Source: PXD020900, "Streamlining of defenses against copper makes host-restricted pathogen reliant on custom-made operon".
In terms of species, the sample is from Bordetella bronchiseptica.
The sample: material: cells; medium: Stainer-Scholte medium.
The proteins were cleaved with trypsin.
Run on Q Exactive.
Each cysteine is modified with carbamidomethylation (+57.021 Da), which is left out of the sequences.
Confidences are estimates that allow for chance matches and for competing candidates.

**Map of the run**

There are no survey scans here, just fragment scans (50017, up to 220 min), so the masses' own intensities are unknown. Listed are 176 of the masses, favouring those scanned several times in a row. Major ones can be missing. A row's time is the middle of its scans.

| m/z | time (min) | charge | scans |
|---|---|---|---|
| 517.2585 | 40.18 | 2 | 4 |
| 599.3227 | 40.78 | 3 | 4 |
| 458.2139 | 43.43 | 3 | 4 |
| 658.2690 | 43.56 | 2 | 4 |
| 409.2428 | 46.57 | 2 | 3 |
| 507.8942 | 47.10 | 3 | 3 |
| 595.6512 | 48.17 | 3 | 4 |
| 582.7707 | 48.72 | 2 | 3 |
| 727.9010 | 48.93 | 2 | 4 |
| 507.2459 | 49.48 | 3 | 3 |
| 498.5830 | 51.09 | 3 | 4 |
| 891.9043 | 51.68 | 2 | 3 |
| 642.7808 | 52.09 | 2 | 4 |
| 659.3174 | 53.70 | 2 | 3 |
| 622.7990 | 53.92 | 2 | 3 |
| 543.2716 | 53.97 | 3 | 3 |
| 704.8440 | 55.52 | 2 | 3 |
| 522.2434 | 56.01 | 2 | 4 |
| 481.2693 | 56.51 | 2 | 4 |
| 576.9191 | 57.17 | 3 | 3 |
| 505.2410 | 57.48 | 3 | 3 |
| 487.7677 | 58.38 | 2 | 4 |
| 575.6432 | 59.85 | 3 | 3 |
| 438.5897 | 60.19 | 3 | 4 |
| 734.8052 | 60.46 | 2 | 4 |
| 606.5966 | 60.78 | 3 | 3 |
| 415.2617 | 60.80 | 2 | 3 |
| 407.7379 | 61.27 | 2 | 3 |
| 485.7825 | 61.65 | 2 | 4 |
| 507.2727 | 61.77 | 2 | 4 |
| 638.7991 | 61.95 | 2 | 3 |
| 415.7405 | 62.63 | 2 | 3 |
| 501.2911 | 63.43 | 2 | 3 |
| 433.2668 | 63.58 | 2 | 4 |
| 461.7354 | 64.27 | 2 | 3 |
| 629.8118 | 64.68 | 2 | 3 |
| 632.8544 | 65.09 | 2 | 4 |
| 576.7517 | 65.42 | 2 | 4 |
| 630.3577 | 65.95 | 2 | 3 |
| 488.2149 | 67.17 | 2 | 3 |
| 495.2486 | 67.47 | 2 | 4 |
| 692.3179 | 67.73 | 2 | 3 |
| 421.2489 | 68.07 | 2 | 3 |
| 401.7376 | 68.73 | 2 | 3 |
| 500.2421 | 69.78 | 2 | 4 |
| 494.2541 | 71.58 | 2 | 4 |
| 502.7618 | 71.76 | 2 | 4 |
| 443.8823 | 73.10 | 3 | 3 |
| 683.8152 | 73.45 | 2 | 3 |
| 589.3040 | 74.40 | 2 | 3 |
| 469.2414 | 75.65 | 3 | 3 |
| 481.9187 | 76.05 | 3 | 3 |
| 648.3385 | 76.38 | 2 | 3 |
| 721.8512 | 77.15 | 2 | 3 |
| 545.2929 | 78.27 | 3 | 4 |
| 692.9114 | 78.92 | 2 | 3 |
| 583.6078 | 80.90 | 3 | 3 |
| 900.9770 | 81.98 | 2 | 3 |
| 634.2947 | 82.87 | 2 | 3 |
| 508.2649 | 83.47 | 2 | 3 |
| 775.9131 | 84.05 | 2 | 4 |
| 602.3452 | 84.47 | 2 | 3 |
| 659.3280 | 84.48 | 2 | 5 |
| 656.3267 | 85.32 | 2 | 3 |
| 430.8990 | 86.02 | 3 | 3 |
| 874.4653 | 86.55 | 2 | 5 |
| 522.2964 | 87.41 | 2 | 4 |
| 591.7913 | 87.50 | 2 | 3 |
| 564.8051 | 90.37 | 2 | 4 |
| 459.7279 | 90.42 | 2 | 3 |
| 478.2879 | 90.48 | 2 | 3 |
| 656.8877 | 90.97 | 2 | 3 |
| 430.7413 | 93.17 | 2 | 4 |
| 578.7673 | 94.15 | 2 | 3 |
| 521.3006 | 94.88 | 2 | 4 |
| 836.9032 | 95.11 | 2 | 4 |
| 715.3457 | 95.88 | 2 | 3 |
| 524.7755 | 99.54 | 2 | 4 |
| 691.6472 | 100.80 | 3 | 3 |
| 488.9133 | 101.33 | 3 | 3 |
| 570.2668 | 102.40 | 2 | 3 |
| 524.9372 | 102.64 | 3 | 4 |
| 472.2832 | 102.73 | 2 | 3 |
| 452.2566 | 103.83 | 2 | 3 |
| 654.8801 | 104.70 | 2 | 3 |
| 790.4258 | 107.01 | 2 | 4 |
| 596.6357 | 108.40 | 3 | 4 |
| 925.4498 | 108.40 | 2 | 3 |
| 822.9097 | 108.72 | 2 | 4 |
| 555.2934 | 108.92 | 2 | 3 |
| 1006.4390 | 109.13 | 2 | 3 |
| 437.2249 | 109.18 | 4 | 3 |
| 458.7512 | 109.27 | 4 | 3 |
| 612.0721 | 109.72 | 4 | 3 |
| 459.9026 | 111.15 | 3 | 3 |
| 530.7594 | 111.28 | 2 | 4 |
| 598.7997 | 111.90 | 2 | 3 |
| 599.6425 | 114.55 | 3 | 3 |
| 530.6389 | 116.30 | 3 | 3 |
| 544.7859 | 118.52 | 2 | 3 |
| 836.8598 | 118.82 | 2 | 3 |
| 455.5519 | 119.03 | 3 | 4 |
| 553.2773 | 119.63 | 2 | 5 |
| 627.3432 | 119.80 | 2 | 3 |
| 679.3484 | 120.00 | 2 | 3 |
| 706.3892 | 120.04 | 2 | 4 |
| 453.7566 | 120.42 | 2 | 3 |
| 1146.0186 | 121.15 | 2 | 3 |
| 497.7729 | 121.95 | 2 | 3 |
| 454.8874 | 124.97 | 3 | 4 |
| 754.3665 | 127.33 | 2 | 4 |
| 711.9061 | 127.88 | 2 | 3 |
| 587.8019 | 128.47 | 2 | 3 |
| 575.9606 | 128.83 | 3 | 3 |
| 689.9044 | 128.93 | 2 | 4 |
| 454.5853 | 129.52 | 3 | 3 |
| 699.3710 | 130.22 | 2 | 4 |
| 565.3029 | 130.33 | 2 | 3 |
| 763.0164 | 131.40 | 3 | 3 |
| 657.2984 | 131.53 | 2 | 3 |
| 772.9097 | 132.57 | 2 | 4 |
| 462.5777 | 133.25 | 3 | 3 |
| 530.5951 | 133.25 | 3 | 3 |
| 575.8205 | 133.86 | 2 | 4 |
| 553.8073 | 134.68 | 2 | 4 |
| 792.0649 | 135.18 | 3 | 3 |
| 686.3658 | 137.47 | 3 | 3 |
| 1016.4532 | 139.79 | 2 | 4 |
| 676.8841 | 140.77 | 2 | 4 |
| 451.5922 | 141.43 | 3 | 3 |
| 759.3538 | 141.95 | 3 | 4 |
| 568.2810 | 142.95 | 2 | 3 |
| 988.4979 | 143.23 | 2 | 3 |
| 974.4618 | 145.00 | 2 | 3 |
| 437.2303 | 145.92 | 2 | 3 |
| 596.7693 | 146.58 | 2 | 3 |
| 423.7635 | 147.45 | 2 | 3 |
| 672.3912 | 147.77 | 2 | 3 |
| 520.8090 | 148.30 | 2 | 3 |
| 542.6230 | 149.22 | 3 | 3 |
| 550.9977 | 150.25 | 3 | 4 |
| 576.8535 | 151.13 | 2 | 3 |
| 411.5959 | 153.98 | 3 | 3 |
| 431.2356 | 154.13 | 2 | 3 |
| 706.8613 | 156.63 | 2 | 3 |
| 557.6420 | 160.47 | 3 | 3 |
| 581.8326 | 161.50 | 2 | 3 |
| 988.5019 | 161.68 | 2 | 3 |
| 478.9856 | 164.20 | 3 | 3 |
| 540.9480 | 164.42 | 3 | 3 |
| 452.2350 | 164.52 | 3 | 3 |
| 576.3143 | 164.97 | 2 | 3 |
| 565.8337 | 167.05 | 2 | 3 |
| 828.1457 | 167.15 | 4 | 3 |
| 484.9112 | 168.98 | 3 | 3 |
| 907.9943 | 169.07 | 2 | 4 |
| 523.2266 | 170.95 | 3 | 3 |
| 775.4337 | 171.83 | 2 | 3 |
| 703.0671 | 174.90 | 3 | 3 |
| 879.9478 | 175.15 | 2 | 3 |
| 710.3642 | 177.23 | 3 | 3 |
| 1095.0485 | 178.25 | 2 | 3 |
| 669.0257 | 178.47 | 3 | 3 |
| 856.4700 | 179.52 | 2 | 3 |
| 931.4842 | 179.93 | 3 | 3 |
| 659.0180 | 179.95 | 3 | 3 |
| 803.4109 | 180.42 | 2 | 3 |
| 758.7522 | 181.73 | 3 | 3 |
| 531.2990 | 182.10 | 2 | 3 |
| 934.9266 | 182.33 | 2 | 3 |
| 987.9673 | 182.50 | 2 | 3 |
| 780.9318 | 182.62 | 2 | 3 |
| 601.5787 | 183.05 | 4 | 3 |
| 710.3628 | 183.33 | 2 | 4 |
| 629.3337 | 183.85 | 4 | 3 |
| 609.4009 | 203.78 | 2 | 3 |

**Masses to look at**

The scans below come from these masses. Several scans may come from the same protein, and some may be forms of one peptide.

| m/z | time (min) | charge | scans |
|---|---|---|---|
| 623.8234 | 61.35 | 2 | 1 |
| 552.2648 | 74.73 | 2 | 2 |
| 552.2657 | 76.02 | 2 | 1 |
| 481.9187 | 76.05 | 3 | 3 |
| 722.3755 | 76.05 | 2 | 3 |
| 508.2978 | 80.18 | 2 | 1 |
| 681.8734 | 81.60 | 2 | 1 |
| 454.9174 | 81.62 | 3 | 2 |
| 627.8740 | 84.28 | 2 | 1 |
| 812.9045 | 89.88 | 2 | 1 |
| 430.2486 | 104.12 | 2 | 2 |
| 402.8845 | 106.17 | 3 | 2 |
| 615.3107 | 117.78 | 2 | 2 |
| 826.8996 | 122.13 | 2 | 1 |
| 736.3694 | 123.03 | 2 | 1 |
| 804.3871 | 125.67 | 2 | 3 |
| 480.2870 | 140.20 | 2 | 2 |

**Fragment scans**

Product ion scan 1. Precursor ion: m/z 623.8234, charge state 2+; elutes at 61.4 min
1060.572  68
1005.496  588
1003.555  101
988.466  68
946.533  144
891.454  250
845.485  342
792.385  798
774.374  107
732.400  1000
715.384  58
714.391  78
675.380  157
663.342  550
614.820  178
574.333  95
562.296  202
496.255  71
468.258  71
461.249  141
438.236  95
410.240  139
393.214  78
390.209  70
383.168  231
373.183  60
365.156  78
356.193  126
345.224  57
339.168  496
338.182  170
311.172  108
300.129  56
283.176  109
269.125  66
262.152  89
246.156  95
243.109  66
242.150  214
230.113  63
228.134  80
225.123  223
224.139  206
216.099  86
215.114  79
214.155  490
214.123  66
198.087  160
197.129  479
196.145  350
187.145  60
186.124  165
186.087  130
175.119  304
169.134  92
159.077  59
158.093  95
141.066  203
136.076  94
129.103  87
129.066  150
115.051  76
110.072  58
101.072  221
Explained peaks: y1 at 175.119, y2 at 262.152, y3 at 390.209, y4 at 461.249, y5 at 562.296, y6 at 663.342, y7 at 792.385, y8 at 891.454, y9 at 1005.496, b2 at 242.150, b3 at 356.193, y1-17 at 158.093, y3-17 at 373.183, y7-18 at 774.374, y9-17 at 988.466, b2-18 at 224.139, b2-17 at 225.123, b3-18 at 338.182, b3-17 at 339.168, b4-17 at 438.236, a1 at 101.072, a2 at 214.155, parent-18(2+) at 614.820, internal-QS-18 at 198.087, internal-QS at 216.099, internal-LN at 228.134
First choice: QLNVETTAQSR (99%)
Probable second peptide in the scan: GGAGGTIGTTQVAR, 2+, precursor 623.33. Ions: b2 at 115.051, b3 at 186.087, b4 at 243.109, y2 at 246.156, b5 at 300.129, y3 at 345.224, y5 at 574.333, y6 at 675.380, y7 at 732.400, y8 at 845.485, y9 at 946.533, y10 at 1003.555, y11 at 1060.572

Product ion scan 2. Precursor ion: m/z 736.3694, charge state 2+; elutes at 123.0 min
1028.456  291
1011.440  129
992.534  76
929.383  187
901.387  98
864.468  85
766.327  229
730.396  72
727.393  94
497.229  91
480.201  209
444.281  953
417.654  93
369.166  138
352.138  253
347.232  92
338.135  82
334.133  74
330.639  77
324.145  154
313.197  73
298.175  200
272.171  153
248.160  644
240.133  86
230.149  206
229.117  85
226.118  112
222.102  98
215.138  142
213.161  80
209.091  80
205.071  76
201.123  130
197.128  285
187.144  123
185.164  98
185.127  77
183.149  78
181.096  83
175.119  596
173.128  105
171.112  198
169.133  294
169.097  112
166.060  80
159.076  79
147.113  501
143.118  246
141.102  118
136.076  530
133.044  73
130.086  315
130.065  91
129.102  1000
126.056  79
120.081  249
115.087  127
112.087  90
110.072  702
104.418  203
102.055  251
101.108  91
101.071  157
Explained peaks: y1 at 147.113, y2 at 248.160, y3 at 347.232, y4 at 444.281, y8 at 864.468, y9 at 992.534, b2 at 352.138, b3 at 480.201, b6 at 766.327, b7 at 929.383, b8 at 1028.456, y1-18 at 129.102, y1-17 at 130.086, y2-18 at 230.149, b2-18 at 334.133, b8-17 at 1011.440, a2 at 324.145, internal-TG at 159.076, internal-VP-28 at 169.133, internal-VT-28 at 173.128, internal-VP at 197.128, internal-VT at 201.123, internal-PVT at 298.175, imm Q at 101.071, imm K at 101.108, imm H at 110.072, imm Y at 136.076
First choice: [Formyl]-WHQQTGYVPVTK (90%)

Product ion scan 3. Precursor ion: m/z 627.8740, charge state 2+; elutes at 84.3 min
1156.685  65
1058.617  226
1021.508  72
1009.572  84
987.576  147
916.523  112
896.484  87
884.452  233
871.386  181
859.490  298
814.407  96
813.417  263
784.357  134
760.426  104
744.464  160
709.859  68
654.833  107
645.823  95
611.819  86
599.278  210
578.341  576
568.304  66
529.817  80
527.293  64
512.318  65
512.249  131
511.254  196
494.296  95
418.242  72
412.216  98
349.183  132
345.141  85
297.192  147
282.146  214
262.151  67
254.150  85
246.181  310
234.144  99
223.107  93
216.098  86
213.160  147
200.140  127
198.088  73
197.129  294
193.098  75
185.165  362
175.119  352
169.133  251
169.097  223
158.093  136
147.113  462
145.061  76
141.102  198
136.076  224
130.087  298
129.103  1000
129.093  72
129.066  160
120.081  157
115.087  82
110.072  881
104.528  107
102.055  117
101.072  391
Explained peaks: y1 at 147.113, y2 at 246.181, y7 at 744.464, y8 at 859.490, y9 at 987.576, y9(2+) at 494.296, y10 at 1058.617, y10(2+) at 529.817, y11(2+) at 578.341, b2 at 197.129, b6 at 568.304, b9 at 896.484, b10 at 1009.572, y1-18 at 129.103, y1-17 at 130.087, a2 at 169.133, internal-PAK at 297.192, internal-PAKD at 412.216, imm Q at 101.072
First choice: VPAKDGLQSIVK (99%)
Probable second peptide in the scan: RLLEGEDAHLSSQQASGQSYSSR, 4+, precursor 627.30. Ions: y1 at 175.119, y2 at 262.151, y3 at 349.183, y4 at 512.249, b4 at 512.318, y5 at 599.278, y7 at 784.357, b7 at 813.417, y8 at 871.386, b8 at 884.452, b9 at 1021.508

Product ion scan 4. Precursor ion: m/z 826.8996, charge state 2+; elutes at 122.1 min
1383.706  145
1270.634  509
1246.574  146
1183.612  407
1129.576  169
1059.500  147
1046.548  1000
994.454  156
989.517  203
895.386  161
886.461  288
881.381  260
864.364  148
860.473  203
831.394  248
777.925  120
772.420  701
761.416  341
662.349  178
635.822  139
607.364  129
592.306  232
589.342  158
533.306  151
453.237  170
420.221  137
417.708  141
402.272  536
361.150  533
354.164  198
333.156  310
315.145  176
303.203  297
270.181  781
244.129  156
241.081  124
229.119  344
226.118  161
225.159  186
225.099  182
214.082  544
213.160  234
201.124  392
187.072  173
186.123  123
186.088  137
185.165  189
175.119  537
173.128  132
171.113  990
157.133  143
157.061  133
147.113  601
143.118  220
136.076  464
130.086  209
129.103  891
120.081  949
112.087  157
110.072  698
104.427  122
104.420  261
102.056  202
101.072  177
Explained peaks: y1 at 147.113, y3 at 303.203, y4 at 402.272, y8 at 772.420, y9 at 886.461, y11 at 1129.576, b1 at 157.061, b2 at 214.082, b3 at 361.150, b7 at 881.381, y1-18 at 129.103, y1-17 at 130.086, a2 at 186.088, a3 at 333.156, imm Q at 101.072, imm F at 120.081, imm Y at 136.076
First choice: [Formyl]-QGFYDKNPGTDVGVK (90%)

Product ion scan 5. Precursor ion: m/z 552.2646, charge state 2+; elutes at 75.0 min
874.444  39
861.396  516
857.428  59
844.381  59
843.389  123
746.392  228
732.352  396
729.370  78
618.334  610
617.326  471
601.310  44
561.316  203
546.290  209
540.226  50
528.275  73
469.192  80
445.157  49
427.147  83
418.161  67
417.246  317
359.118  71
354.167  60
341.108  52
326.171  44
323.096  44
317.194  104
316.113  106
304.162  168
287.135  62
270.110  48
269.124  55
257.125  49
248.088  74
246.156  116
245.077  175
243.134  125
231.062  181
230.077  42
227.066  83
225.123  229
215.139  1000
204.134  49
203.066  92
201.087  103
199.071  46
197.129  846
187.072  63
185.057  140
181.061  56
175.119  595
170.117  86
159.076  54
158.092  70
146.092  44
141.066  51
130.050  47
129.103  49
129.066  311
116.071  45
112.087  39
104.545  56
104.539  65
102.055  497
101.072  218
Explained peaks: y1 at 175.119, y2 at 304.162, y3 at 417.246, y4 at 546.290, y5 at 617.326, y6 at 732.352, y7 at 861.396, b2 at 243.134, y1-17 at 158.092, y2-17 at 287.135, y4-18 at 528.275, y7-18 at 843.389, b2-18 at 225.123, b3-18 at 354.167, b4-18 at 469.192, b5-18 at 540.226, a1 at 102.055, a2 at 215.139, internal-DA-28 at 159.076, internal-DA at 187.072, internal-AE at 201.087, internal-ED-18 at 227.066, internal-ED at 245.077, internal-EDA at 316.113, internal-EDAE at 445.157, imm R-17 at 112.087
First choice: EIEDAEIER (99%)
Probable second peptide in the scan: DDQQGPFAAR, 2+, precursor 552.76. Ions: b2 at 231.062, y2 at 246.156, y3 at 317.194, b3 at 359.118, y5 at 561.316, y6 at 618.334, y7 at 746.392

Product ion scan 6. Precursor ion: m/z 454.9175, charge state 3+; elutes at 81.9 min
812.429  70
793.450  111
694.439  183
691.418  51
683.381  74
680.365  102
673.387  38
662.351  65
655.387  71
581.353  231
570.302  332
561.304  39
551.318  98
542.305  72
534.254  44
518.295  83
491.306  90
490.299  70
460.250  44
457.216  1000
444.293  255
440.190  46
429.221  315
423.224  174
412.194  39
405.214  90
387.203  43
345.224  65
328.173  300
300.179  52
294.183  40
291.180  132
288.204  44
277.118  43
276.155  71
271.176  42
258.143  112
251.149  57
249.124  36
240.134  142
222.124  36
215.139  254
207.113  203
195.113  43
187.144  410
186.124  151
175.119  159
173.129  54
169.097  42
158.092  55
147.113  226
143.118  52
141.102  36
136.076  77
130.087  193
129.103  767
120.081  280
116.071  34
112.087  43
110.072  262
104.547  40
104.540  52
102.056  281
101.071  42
Explained peaks: y1 at 147.113, y2 at 276.155, y3 at 423.224, y4 at 551.318, y5 at 680.365, y6 at 793.450, y8(2+) at 518.295, b3 at 328.173, b4 at 457.216, b5 at 570.302, b6 at 683.381, b7 at 812.429, y1-18 at 129.103, y1-17 at 130.087, y2-18 at 258.143, y3-18 at 405.214, y5-18 at 662.351, b4-17 at 440.190, a3 at 300.179, a4 at 429.221, a5 at 542.305, a6 at 655.387, internal-EKFE at 534.254, imm E at 102.056, imm R-17 at 112.087, imm F at 120.081
First choice: RGNELLEKFEK (99%)

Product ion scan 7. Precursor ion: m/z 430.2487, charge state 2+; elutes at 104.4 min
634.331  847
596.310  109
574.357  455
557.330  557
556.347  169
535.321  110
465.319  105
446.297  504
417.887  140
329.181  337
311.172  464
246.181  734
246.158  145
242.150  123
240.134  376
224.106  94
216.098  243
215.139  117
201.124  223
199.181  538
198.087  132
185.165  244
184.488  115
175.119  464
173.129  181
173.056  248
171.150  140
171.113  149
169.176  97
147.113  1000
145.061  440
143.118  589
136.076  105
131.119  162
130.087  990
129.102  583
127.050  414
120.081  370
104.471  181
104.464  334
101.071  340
Against scan 3, this peptide measures about 395.25 Da lighter. Recurring here: scan 3's y1 and y2. Shifted by that mass: that scan's b6 to 173.056 (b2 here).
Explained peaks: y1 at 147.113, y2 at 246.181, y4 at 446.297, y5 at 574.357, b2 at 173.056, y1-18 at 129.102, y1-17 at 130.087, y4-17(2+) at 215.139, y5-18 at 556.347, y5-17 at 557.330, b6-18 at 596.310, a2 at 145.061, internal-LQS-18 at 311.172, internal-LQS at 329.181, imm Q at 101.071
First choice: DGLQSIVK (99%)

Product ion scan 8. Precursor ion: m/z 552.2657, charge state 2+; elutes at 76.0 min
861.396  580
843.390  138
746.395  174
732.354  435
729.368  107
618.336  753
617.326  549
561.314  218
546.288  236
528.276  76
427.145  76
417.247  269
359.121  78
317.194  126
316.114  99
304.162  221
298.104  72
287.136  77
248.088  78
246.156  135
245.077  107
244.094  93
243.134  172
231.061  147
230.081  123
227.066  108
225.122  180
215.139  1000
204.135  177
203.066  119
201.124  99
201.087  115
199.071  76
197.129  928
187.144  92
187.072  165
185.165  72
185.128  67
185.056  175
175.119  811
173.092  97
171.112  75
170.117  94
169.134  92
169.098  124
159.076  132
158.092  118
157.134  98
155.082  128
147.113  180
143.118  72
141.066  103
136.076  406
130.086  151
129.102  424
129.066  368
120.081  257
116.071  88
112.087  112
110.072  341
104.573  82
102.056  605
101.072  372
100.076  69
Same precursor as scan 5. The peaks in common include scan 5's b2, y1, y2, y3, y4, y5, y6 and y7.
Explained peaks: y1 at 175.119, y2 at 304.162, y3 at 417.247, y4 at 546.288, y5 at 617.326, y6 at 732.354, y7 at 861.396, b2 at 243.134, y1-17 at 158.092, y2-17 at 287.136, y4-18 at 528.276, y7-18 at 843.390, b2-18 at 225.122, a1 at 102.056, a2 at 215.139, internal-EDA-18 at 298.104, internal-EDA at 316.114, imm R-17 at 112.087
First choice: EIEDAEIER (99%)
Probable second peptide in the scan: DDQQGPFAAR, 2+, precursor 552.76. Ions: b2 at 231.061, y2 at 246.156, y3 at 317.194, b3 at 359.121, y5 at 561.314, y6 at 618.336, y7 at 746.395

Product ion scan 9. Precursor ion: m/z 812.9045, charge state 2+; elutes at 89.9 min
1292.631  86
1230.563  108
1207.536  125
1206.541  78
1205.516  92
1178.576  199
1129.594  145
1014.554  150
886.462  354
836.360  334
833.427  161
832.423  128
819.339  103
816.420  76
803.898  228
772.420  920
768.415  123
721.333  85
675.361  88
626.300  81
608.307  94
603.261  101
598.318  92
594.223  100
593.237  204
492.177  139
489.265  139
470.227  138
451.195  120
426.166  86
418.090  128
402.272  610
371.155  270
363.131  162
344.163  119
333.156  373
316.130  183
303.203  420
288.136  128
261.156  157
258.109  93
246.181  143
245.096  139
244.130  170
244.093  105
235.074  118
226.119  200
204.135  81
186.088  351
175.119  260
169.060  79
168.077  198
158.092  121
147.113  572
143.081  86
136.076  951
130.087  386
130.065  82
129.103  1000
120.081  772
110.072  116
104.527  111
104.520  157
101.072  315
Against scan 4, this peptide measures about 27.99 Da lighter. Shared peaks include scan 4's y1, y3, y4, y8, y9 and y11. Shifted by that mass: that scan's b2 to 186.088, b3 to 333.156.
Explained peaks: y1 at 147.113, y2 at 246.181, y3 at 303.203, y4 at 402.272, y7 at 675.361, y8 at 772.420, y9 at 886.462, y10 at 1014.554, y11 at 1129.594, b2 at 186.088, b3 at 333.156, y1-18 at 129.103, y1-17 at 130.087, b2-18 at 168.077, b2-17 at 169.060, b3-17 at 316.130, b5-18 at 593.237, b5-17 at 594.223, b6-18 at 721.333, b7-17 at 836.360, b11-18 at 1205.516, b11-18(2+) at 603.261, a1 at 101.072, a2 at 158.092, parent-18(2+) at 803.898, internal-DK at 244.130, internal-PGTD at 371.155, internal-FYD at 426.166, internal-PGTDV at 470.227, imm F at 120.081, imm Y at 136.076
First choice: QGFYDKNPGTDVGVK (99%)
Probable second peptide in the scan: M[Oxidation]SQELGQPM[Oxidation]VVENK, 2+, precursor 811.38. Ions: b2 at 235.074, y2 at 261.156, b3 at 363.131, y4 at 489.265, b4 at 492.177, y7 at 832.423

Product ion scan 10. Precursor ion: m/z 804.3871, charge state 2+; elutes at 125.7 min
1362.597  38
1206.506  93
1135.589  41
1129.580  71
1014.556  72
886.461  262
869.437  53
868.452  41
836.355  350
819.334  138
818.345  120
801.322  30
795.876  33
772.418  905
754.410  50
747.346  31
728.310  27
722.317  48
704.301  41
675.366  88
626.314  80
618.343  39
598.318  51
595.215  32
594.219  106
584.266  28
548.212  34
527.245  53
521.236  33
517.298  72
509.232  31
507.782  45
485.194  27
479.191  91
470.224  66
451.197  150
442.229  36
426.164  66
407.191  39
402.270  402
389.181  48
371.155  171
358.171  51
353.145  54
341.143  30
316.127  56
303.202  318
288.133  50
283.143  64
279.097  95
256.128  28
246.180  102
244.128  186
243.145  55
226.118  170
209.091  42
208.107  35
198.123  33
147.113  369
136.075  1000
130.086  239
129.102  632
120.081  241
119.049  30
Relative to scan 9, this peptide measures about 17.03 Da lighter. Recurring here: scan 9's y2, y3, y4, y7, y8, y9, y10 and y11. Moved by the same mass: that scan's b3 to 316.127.
Explained peaks: y1 at 147.113, y2 at 246.180, y3 at 303.202, y4 at 402.270, y5 at 517.298, y6 at 618.343, y7 at 675.366, y8 at 772.418, y9 at 886.461, y10 at 1014.556, y10(2+) at 507.782, y11 at 1129.580, b3 at 316.127, b4 at 479.191, b5 at 594.219, b6 at 722.317, b7 at 836.355, b11 at 1206.506, b13 at 1362.597, y1-18 at 129.102, y1-17 at 130.086, y8-18 at 754.410, y9-18 at 868.452, y9-17 at 869.437, b6-18 at 704.301, b7-18 at 818.345, b7-17 at 819.334, a3 at 288.133, a4 at 451.197, parent-17(2+) at 795.876, internal-KN at 243.145, internal-DK at 244.128, internal-PGT at 256.128, internal-YD at 279.097, internal-DKN at 358.171, internal-PGTD at 371.155, internal-YDK at 407.191, internal-FYD at 426.164, internal-PGTDV at 470.224, internal-YDKN at 521.236, internal-PGTDVG at 527.245, imm F at 120.081, imm Y at 136.075
First choice: [Gln->pyro-Glu]-QGFYDKNPGTDVGVK (99%)

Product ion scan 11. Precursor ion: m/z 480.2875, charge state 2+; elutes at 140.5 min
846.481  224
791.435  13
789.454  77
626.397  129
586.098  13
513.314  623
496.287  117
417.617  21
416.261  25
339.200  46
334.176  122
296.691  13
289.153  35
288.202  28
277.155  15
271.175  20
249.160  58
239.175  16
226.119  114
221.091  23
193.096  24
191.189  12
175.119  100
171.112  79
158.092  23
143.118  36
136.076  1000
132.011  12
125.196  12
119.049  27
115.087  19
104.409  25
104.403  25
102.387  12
Explained peaks: y1 at 175.119, y2 at 288.202, y3 at 416.261, y4 at 513.314, y5 at 626.397, y6 at 789.454, y7 at 846.481, b2 at 171.112, b3 at 334.176, y1-17 at 158.092, y2-17 at 271.175, y4-17 at 496.287, a2 at 143.118, internal-GY-28 at 193.096, internal-GY at 221.091, internal-PQ at 226.119, internal-YL-28 at 249.160, internal-YL at 277.155, internal-LPQ at 339.200, imm Y at 136.076
First choice: LGYLPQIR (99%)

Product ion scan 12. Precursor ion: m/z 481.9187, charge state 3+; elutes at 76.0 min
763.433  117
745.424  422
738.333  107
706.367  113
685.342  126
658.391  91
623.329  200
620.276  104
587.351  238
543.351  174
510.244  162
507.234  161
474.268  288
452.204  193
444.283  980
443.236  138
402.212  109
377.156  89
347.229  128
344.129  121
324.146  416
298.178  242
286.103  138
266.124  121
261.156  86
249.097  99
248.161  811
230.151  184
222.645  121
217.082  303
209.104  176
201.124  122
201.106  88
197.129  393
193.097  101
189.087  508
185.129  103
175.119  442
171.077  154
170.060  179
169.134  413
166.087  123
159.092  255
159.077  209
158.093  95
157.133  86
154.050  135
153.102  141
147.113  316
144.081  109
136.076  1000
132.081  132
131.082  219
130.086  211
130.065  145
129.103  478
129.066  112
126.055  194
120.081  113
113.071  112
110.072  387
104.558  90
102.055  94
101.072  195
Relative to scan 2, this peptide measures about 27.99 Da lighter. Recurring here: that scan's y1, y2, y3 and y4. Moved by the same mass: that scan's b2 to 324.146, b3 to 452.204, b6 to 738.333.
Explained peaks: y1 at 147.113, y2 at 248.161, y3 at 347.229, y4 at 444.283, y4(2+) at 222.645, y5 at 543.351, y7 at 763.433, b2 at 324.146, b3 at 452.204, b6 at 738.333, y1-18 at 129.103, y1-17 at 130.086, y2-18 at 230.151, y7-18 at 745.424, internal-TG-28 at 131.082, internal-TG at 159.077, internal-VP-28 at 169.134, internal-VP at 197.129, internal-VT at 201.124, internal-HQ at 266.124, internal-PVT at 298.178, imm Q at 101.072, imm H at 110.072, imm Y at 136.076, imm W at 159.092
First choice: WHQQTGYVPVTK (99%)

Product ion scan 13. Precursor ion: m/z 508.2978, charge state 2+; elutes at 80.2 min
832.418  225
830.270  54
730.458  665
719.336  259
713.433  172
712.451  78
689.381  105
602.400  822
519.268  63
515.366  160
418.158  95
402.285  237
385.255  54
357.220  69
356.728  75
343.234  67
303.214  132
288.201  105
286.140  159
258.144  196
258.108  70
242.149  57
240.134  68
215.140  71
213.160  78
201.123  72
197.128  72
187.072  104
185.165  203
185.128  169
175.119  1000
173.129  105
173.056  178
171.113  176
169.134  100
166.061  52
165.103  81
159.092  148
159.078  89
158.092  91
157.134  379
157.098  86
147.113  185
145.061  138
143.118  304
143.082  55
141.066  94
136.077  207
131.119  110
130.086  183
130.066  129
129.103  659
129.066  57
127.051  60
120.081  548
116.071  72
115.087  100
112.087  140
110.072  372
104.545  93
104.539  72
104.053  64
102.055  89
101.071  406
Compared with scan 7, the neutral mass is about 156.10 Da heavier. Shared peaks include that scan's b2. Moved by the same mass: that scan's y1 to 303.214 (y2 here), y2 to 402.285 (y3 here), y4 to 602.400 (y5 here), y5 to 730.458 (y6 here).
Explained peaks: y1 at 175.119, y2 at 303.214, y3 at 402.285, y4 at 515.366, y5 at 602.400, y6 at 730.458, b2 at 173.056, b3 at 286.140, y1-17 at 158.092, y3-17 at 385.255, y6-18 at 712.451, y6-17 at 713.433, y6-18(2+) at 356.728, y6-17(2+) at 357.220, a2 at 145.061, a3 at 258.144, imm Q at 101.071, imm R-17 at 112.087
First choice: DGLQSIVKR (99%)

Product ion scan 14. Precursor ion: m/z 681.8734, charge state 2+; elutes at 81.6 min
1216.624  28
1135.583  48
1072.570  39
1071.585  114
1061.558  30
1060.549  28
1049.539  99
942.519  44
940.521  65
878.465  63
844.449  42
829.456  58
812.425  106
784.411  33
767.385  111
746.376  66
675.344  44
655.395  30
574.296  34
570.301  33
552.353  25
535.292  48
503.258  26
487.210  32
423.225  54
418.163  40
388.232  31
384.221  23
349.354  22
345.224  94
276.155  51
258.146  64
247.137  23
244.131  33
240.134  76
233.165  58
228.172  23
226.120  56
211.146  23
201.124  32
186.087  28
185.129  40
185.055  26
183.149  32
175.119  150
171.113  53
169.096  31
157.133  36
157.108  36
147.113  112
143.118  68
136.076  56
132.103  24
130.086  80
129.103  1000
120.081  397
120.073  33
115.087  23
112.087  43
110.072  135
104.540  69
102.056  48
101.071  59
The same neutral mass as scan 6, in a different charge state and at about the same time. The peaks in common include scan 6's b5, b7, y1, y2 and y3.
Explained peaks: y1 at 147.113, y2 at 276.155, y3 at 423.225, b5 at 570.301, b7 at 812.425, b8 at 940.521, b10 at 1216.624, y1-18 at 129.103, y1-17 at 130.086, y2-18 at 258.146, b9-18(2+) at 535.292, imm E at 102.056, imm R-17 at 112.087, imm F at 120.081
First choice: RGNELLEKFEK (99%)

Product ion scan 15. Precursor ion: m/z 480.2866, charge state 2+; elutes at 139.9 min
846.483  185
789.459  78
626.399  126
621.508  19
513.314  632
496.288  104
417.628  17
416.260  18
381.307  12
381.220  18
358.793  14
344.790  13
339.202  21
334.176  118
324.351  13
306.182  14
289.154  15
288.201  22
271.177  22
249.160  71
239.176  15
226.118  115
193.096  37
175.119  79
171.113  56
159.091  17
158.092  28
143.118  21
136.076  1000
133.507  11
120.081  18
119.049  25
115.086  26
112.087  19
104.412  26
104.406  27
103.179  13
Same precursor as scan 11. The peaks in common include scan 11's b3, y1, y2, y3, y4, y5, y6 and y7.
Explained peaks: y1 at 175.119, y2 at 288.201, y3 at 416.260, y4 at 513.314, y5 at 626.399, y6 at 789.459, y7 at 846.483, b2 at 171.113, b3 at 334.176, y1-17 at 158.092, y2-17 at 271.177, y4-17 at 496.288, a2 at 143.118, a3 at 306.182, internal-PQ at 226.118, internal-LPQ at 339.202, imm R-17 at 112.087, imm Y at 136.076
First choice: LGYLPQIR (99%)

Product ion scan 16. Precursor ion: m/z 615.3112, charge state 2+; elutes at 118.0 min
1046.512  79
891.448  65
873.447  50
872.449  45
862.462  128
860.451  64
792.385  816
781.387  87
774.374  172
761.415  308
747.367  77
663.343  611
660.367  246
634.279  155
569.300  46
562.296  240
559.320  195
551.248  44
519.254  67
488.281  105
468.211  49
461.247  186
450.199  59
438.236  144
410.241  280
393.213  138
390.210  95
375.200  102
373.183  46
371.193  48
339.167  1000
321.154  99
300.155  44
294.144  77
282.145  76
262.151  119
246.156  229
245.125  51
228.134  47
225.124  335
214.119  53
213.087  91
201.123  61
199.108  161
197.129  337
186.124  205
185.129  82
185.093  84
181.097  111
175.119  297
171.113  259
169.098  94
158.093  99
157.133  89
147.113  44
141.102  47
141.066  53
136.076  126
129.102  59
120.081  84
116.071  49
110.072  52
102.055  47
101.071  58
Relative to scan 1, this peptide measures about 17.02 Da lighter. Shared peaks include scan 1's y1, y2, y3, y4, y5, y6, y7 and y8. Moved by the same mass: that scan's b2 to 225.124, b3 to 339.167.
Explained peaks: y1 at 175.119, y2 at 262.151, y3 at 390.210, y4 at 461.247, y5 at 562.296, y6 at 663.343, y7 at 792.385, y8 at 891.448, b2 at 225.124, b3 at 339.167, b4 at 438.236, y1-17 at 158.093, y2-17 at 245.125, y3-17 at 373.183, y7-18 at 774.374, y8-18 at 873.447, b3-18 at 321.154, a2 at 197.129, a4 at 410.241, internal-NV-28 at 186.124, internal-NV at 214.119, internal-LN at 228.134, imm Q at 101.071, imm E at 102.055
First choice: [Gln->pyro-Glu]-QLNVETTAQSR (99%)
Probable second peptide in the scan: LAGELIDASEGR, 2+, precursor 615.82. Ions: b2 at 185.129, b4 at 371.193, y5 at 519.254, y6 at 634.279, y7 at 747.367, y8 at 860.451, y10 at 1046.512

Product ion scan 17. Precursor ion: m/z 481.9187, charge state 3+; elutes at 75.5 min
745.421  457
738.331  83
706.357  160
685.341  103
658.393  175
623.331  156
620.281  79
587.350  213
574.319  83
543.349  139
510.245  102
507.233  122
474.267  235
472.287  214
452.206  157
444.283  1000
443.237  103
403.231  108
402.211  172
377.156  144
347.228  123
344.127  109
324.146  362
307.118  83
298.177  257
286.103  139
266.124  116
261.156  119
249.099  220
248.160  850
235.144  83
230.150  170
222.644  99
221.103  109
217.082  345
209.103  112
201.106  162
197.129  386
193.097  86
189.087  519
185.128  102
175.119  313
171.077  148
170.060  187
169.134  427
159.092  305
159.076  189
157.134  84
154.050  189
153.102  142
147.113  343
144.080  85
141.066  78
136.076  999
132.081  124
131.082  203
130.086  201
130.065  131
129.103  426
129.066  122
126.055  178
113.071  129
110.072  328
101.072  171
Same precursor as scan 12. Recurring here: that scan's b3, b6, y1, y2, y3, y4, y4(2+) and y5.
Explained peaks: y1 at 147.113, y2 at 248.160, y3 at 347.228, y4 at 444.283, y4(2+) at 222.644, y5 at 543.349, b2 at 324.146, b3 at 452.206, b6 at 738.331, y1-18 at 129.103, y1-17 at 130.086, y2-18 at 230.150, y7-18 at 745.421, internal-PVT at 298.177, imm Q at 101.072, imm H at 110.072, imm Y at 136.076, imm W at 159.092
First choice: WHQQTGYVPVTK (99%)

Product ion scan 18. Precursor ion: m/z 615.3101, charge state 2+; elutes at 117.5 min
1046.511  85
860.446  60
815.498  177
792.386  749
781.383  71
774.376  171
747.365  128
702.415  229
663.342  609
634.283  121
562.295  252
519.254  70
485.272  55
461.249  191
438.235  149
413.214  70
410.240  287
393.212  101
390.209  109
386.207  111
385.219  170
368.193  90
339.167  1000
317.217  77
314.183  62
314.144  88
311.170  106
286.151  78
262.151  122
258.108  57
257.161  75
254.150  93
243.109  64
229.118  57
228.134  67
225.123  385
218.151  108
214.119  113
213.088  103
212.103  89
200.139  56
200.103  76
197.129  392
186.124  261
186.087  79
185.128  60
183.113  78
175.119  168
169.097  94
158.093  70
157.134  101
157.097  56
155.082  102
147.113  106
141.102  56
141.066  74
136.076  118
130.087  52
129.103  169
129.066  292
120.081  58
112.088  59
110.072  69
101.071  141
The same precursor as scan 16. Recurring here: that scan's b4, y1, y2, y3, y4, y5, y6 and y7.
Explained peaks: y1 at 175.119, y2 at 262.151, y3 at 390.209, y4 at 461.249, y5 at 562.295, y6 at 663.342, y7 at 792.386, b2 at 225.123, b3 at 339.167, b4 at 438.235, y1-17 at 158.093, y7-18 at 774.376, a2 at 197.129, a3 at 311.170, a4 at 410.240, internal-NV-28 at 186.124, internal-LN-28 at 200.139, internal-NV at 214.119, internal-LN at 228.134, internal-VE at 229.118, imm Q at 101.071, imm R-17 at 112.088
First choice: [Gln->pyro-Glu]-QLNVETTAQSR (99%)
Probable second peptide in the scan: AGAGGVIGTNLVAK, 2+, precursor 614.36. Ions: b2 at 129.066, y1 at 147.113, b3 at 200.103, y2 at 218.151, b5 at 314.144, y3 at 317.217, b6 at 413.214, y7 at 702.415, y8 at 815.498

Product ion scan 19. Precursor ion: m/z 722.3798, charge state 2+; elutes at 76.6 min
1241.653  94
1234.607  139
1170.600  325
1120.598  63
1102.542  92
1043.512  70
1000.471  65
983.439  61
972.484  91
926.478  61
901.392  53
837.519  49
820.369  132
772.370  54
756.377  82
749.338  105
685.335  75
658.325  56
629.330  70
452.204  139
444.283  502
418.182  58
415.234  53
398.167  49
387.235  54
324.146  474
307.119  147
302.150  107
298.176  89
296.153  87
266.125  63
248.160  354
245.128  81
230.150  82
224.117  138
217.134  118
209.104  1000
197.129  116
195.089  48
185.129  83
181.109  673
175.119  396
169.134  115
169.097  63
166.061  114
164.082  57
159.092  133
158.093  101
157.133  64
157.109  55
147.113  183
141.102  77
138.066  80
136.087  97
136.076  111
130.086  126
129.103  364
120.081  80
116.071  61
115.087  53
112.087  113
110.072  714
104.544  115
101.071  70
The same neutral mass as scan 12, at another charge. Shared peaks include scan 12's b2, b3, y1, y2 and y4.
Explained peaks: y1 at 147.113, y2 at 248.160, y4 at 444.283, y10 at 1120.598, y11(2+) at 629.330, b2 at 324.146, b3 at 452.204, b7 at 901.392, b8 at 1000.471, y1-18 at 129.103, y1-17 at 130.086, y2-18 at 230.150, b8-17 at 983.439, a2 at 296.153, internal-PVT at 298.176, imm Q at 101.071, imm H at 110.072, imm Y at 136.076, imm W at 159.092
First choice: WHQQTGYVPVTK (90%)

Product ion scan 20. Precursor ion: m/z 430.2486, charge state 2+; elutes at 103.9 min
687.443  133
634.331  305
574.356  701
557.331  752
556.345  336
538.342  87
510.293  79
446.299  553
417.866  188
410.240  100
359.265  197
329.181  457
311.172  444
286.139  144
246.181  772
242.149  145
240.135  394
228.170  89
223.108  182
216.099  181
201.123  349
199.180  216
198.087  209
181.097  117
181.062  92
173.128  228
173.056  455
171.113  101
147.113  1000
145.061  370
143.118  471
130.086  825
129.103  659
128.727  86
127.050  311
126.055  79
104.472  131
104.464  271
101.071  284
The same precursor as scan 7. The peaks in common include that scan's b2, y1, y2, y4 and y5.
Explained peaks: y1 at 147.113, y2 at 246.181, y3 at 359.265, y4 at 446.299, y5 at 574.356, y6 at 687.443, b2 at 173.056, b3 at 286.139, y1-18 at 129.103, y1-17 at 130.086, y2-18 at 228.170, y5-18 at 556.345, y5-17 at 557.331, a2 at 145.061, internal-GL-28 at 143.118, internal-GL at 171.113, internal-SI-28 at 173.128, internal-QS-18 at 198.087, internal-SI at 201.123, internal-QS at 216.099, internal-LQ at 242.149, internal-LQS-18 at 311.172, internal-LQS at 329.181, imm Q at 101.071
First choice: DGLQSIVK (99%)

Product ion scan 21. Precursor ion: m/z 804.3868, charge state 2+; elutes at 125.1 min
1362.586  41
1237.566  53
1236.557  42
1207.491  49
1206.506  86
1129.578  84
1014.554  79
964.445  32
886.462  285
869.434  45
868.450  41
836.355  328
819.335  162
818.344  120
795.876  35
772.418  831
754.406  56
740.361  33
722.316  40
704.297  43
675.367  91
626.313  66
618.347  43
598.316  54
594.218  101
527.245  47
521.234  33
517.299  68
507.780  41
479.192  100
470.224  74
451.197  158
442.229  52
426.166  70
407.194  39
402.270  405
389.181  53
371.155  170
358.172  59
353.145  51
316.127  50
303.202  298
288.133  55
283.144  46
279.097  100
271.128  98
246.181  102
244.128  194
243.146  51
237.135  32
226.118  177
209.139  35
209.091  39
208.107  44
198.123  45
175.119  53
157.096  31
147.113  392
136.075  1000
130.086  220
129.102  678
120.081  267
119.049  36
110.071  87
Same precursor as scan 10. Shared peaks include that scan's y5, y6, y7, y8, y9, y10, y10(2+) and y11.
Explained peaks: y1 at 147.113, y2 at 246.181, y3 at 303.202, y4 at 402.270, y5 at 517.299, y6 at 618.347, y7 at 675.367, y8 at 772.418, y9 at 886.462, y10 at 1014.554, y10(2+) at 507.780, y11 at 1129.578, b3 at 316.127, b4 at 479.192, b5 at 594.218, b6 at 722.316, b7 at 836.355, b11 at 1206.506, b13 at 1362.586, y1-18 at 129.102, y1-17 at 130.086, y8-18 at 754.406, y9-18 at 868.450, y9-17 at 869.434, y14-17(2+) at 740.361, b6-18 at 704.297, b7-18 at 818.344, b7-17 at 819.335, a3 at 288.133, a4 at 451.197, parent-17(2+) at 795.876, internal-VG at 157.096, internal-KN at 243.146, internal-DK at 244.128, internal-YD at 279.097, internal-DKN at 358.172, internal-PGTD at 371.155, internal-YDK at 407.194, internal-FYD at 426.166, internal-PGTDV at 470.224, internal-YDKN at 521.234, internal-PGTDVG at 527.245, imm F at 120.081, imm Y at 136.075
First choice: [Gln->pyro-Glu]-QGFYDKNPGTDVGVK (99%)

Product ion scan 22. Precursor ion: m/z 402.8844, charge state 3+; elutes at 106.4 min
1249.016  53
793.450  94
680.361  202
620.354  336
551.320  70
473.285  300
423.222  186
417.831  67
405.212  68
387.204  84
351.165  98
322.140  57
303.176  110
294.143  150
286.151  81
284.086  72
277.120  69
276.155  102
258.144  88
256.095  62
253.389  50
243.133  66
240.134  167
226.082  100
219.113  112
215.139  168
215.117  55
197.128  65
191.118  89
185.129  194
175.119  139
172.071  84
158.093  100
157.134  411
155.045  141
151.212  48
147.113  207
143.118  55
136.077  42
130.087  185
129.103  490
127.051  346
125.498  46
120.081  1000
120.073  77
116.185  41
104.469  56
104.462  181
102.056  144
Relative to scan 6, the neutral mass is about 156.10 Da lighter. Shared peaks include scan 6's y1, y2, y3, y4, y5 and y6. Shifted by that mass: that scan's b3 to 172.071 (b2 here).
Explained peaks: y1 at 147.113, y2 at 276.155, y3 at 423.222, y4 at 551.320, y5 at 680.361, y6 at 793.450, b2 at 172.071, y1-18 at 129.103, y1-17 at 130.087, y2-18 at 258.144, y3-18 at 405.212, b2-17 at 155.045, b3-17 at 284.086, imm E at 102.056, imm F at 120.081
First choice: GNELLEKFEK (99%)

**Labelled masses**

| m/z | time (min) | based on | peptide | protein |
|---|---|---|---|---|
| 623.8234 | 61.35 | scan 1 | QLNVETTAQSR | sn-glycerol-3-phosphate-binding periplasmic protein UgpB (A0ABR4RK66) |
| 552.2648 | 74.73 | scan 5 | EIEDAEIER | sn-glycerol-3-phosphate-binding periplasmic protein UgpB (A0ABR4RK66) |
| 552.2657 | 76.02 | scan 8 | EIEDAEIER | sn-glycerol-3-phosphate-binding periplasmic protein UgpB (A0ABR4RK66) |
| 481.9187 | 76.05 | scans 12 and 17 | WHQQTGYVPVTK | sn-glycerol-3-phosphate-binding periplasmic protein UgpB (A0ABR4RK66) |
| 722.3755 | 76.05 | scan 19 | WHQQTGYVPVTK | sn-glycerol-3-phosphate-binding periplasmic protein UgpB (A0ABR4RK66) |
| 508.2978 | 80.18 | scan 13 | DGLQSIVKR | sn-glycerol-3-phosphate-binding periplasmic protein UgpB (A0ABR4RK66) |
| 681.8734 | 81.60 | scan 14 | RGNELLEKFEK | sn-glycerol-3-phosphate-binding periplasmic protein UgpB (A0ABR4RK66) |
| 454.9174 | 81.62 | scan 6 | RGNELLEKFEK | sn-glycerol-3-phosphate-binding periplasmic protein UgpB (A0ABR4RK66) |
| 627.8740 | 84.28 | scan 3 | VPAKDGLQSIVK | sn-glycerol-3-phosphate-binding periplasmic protein UgpB (A0ABR4RK66) |
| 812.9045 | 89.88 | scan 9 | QGFYDKNPGTDVGVK | sn-glycerol-3-phosphate-binding periplasmic protein UgpB (A0ABR4RK66) |
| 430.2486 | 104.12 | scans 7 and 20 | DGLQSIVK | sn-glycerol-3-phosphate-binding periplasmic protein UgpB (A0ABR4RK66) |
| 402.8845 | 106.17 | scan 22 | GNELLEKFEK | sn-glycerol-3-phosphate-binding periplasmic protein UgpB (A0ABR4RK66) |
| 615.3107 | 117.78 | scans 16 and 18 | [Gln->pyro-Glu]-QLNVETTAQSR | sn-glycerol-3-phosphate-binding periplasmic protein UgpB (A0ABR4RK66) |
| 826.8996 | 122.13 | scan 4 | [Formyl]-QGFYDKNPGTDVGVK | sn-glycerol-3-phosphate-binding periplasmic protein UgpB (A0ABR4RK66) |
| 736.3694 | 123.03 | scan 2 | [Formyl]-WHQQTGYVPVTK | sn-glycerol-3-phosphate-binding periplasmic protein UgpB (A0ABR4RK66) |
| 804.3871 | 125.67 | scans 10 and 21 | [Gln->pyro-Glu]-QGFYDKNPGTDVGVK | sn-glycerol-3-phosphate-binding periplasmic protein UgpB (A0ABR4RK66) |
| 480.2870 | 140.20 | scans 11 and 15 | LGYLPQIR | sn-glycerol-3-phosphate-binding periplasmic protein UgpB (A0ABR4RK66) |

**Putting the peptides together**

- Scans 1, 2, 3, 4, 5, 6, 7, 8, 9, 10, 11, 12, 13, 14, 15, 16, 17, 18, 19, 20, 21 and 22: 10 peptides of sn-glycerol-3-phosphate-binding periplasmic protein UgpB (L490_2727, A0ABR4RK66). These scans cover residues 341-352, 361-386, 390-406 and 412-434 of its 437 residues.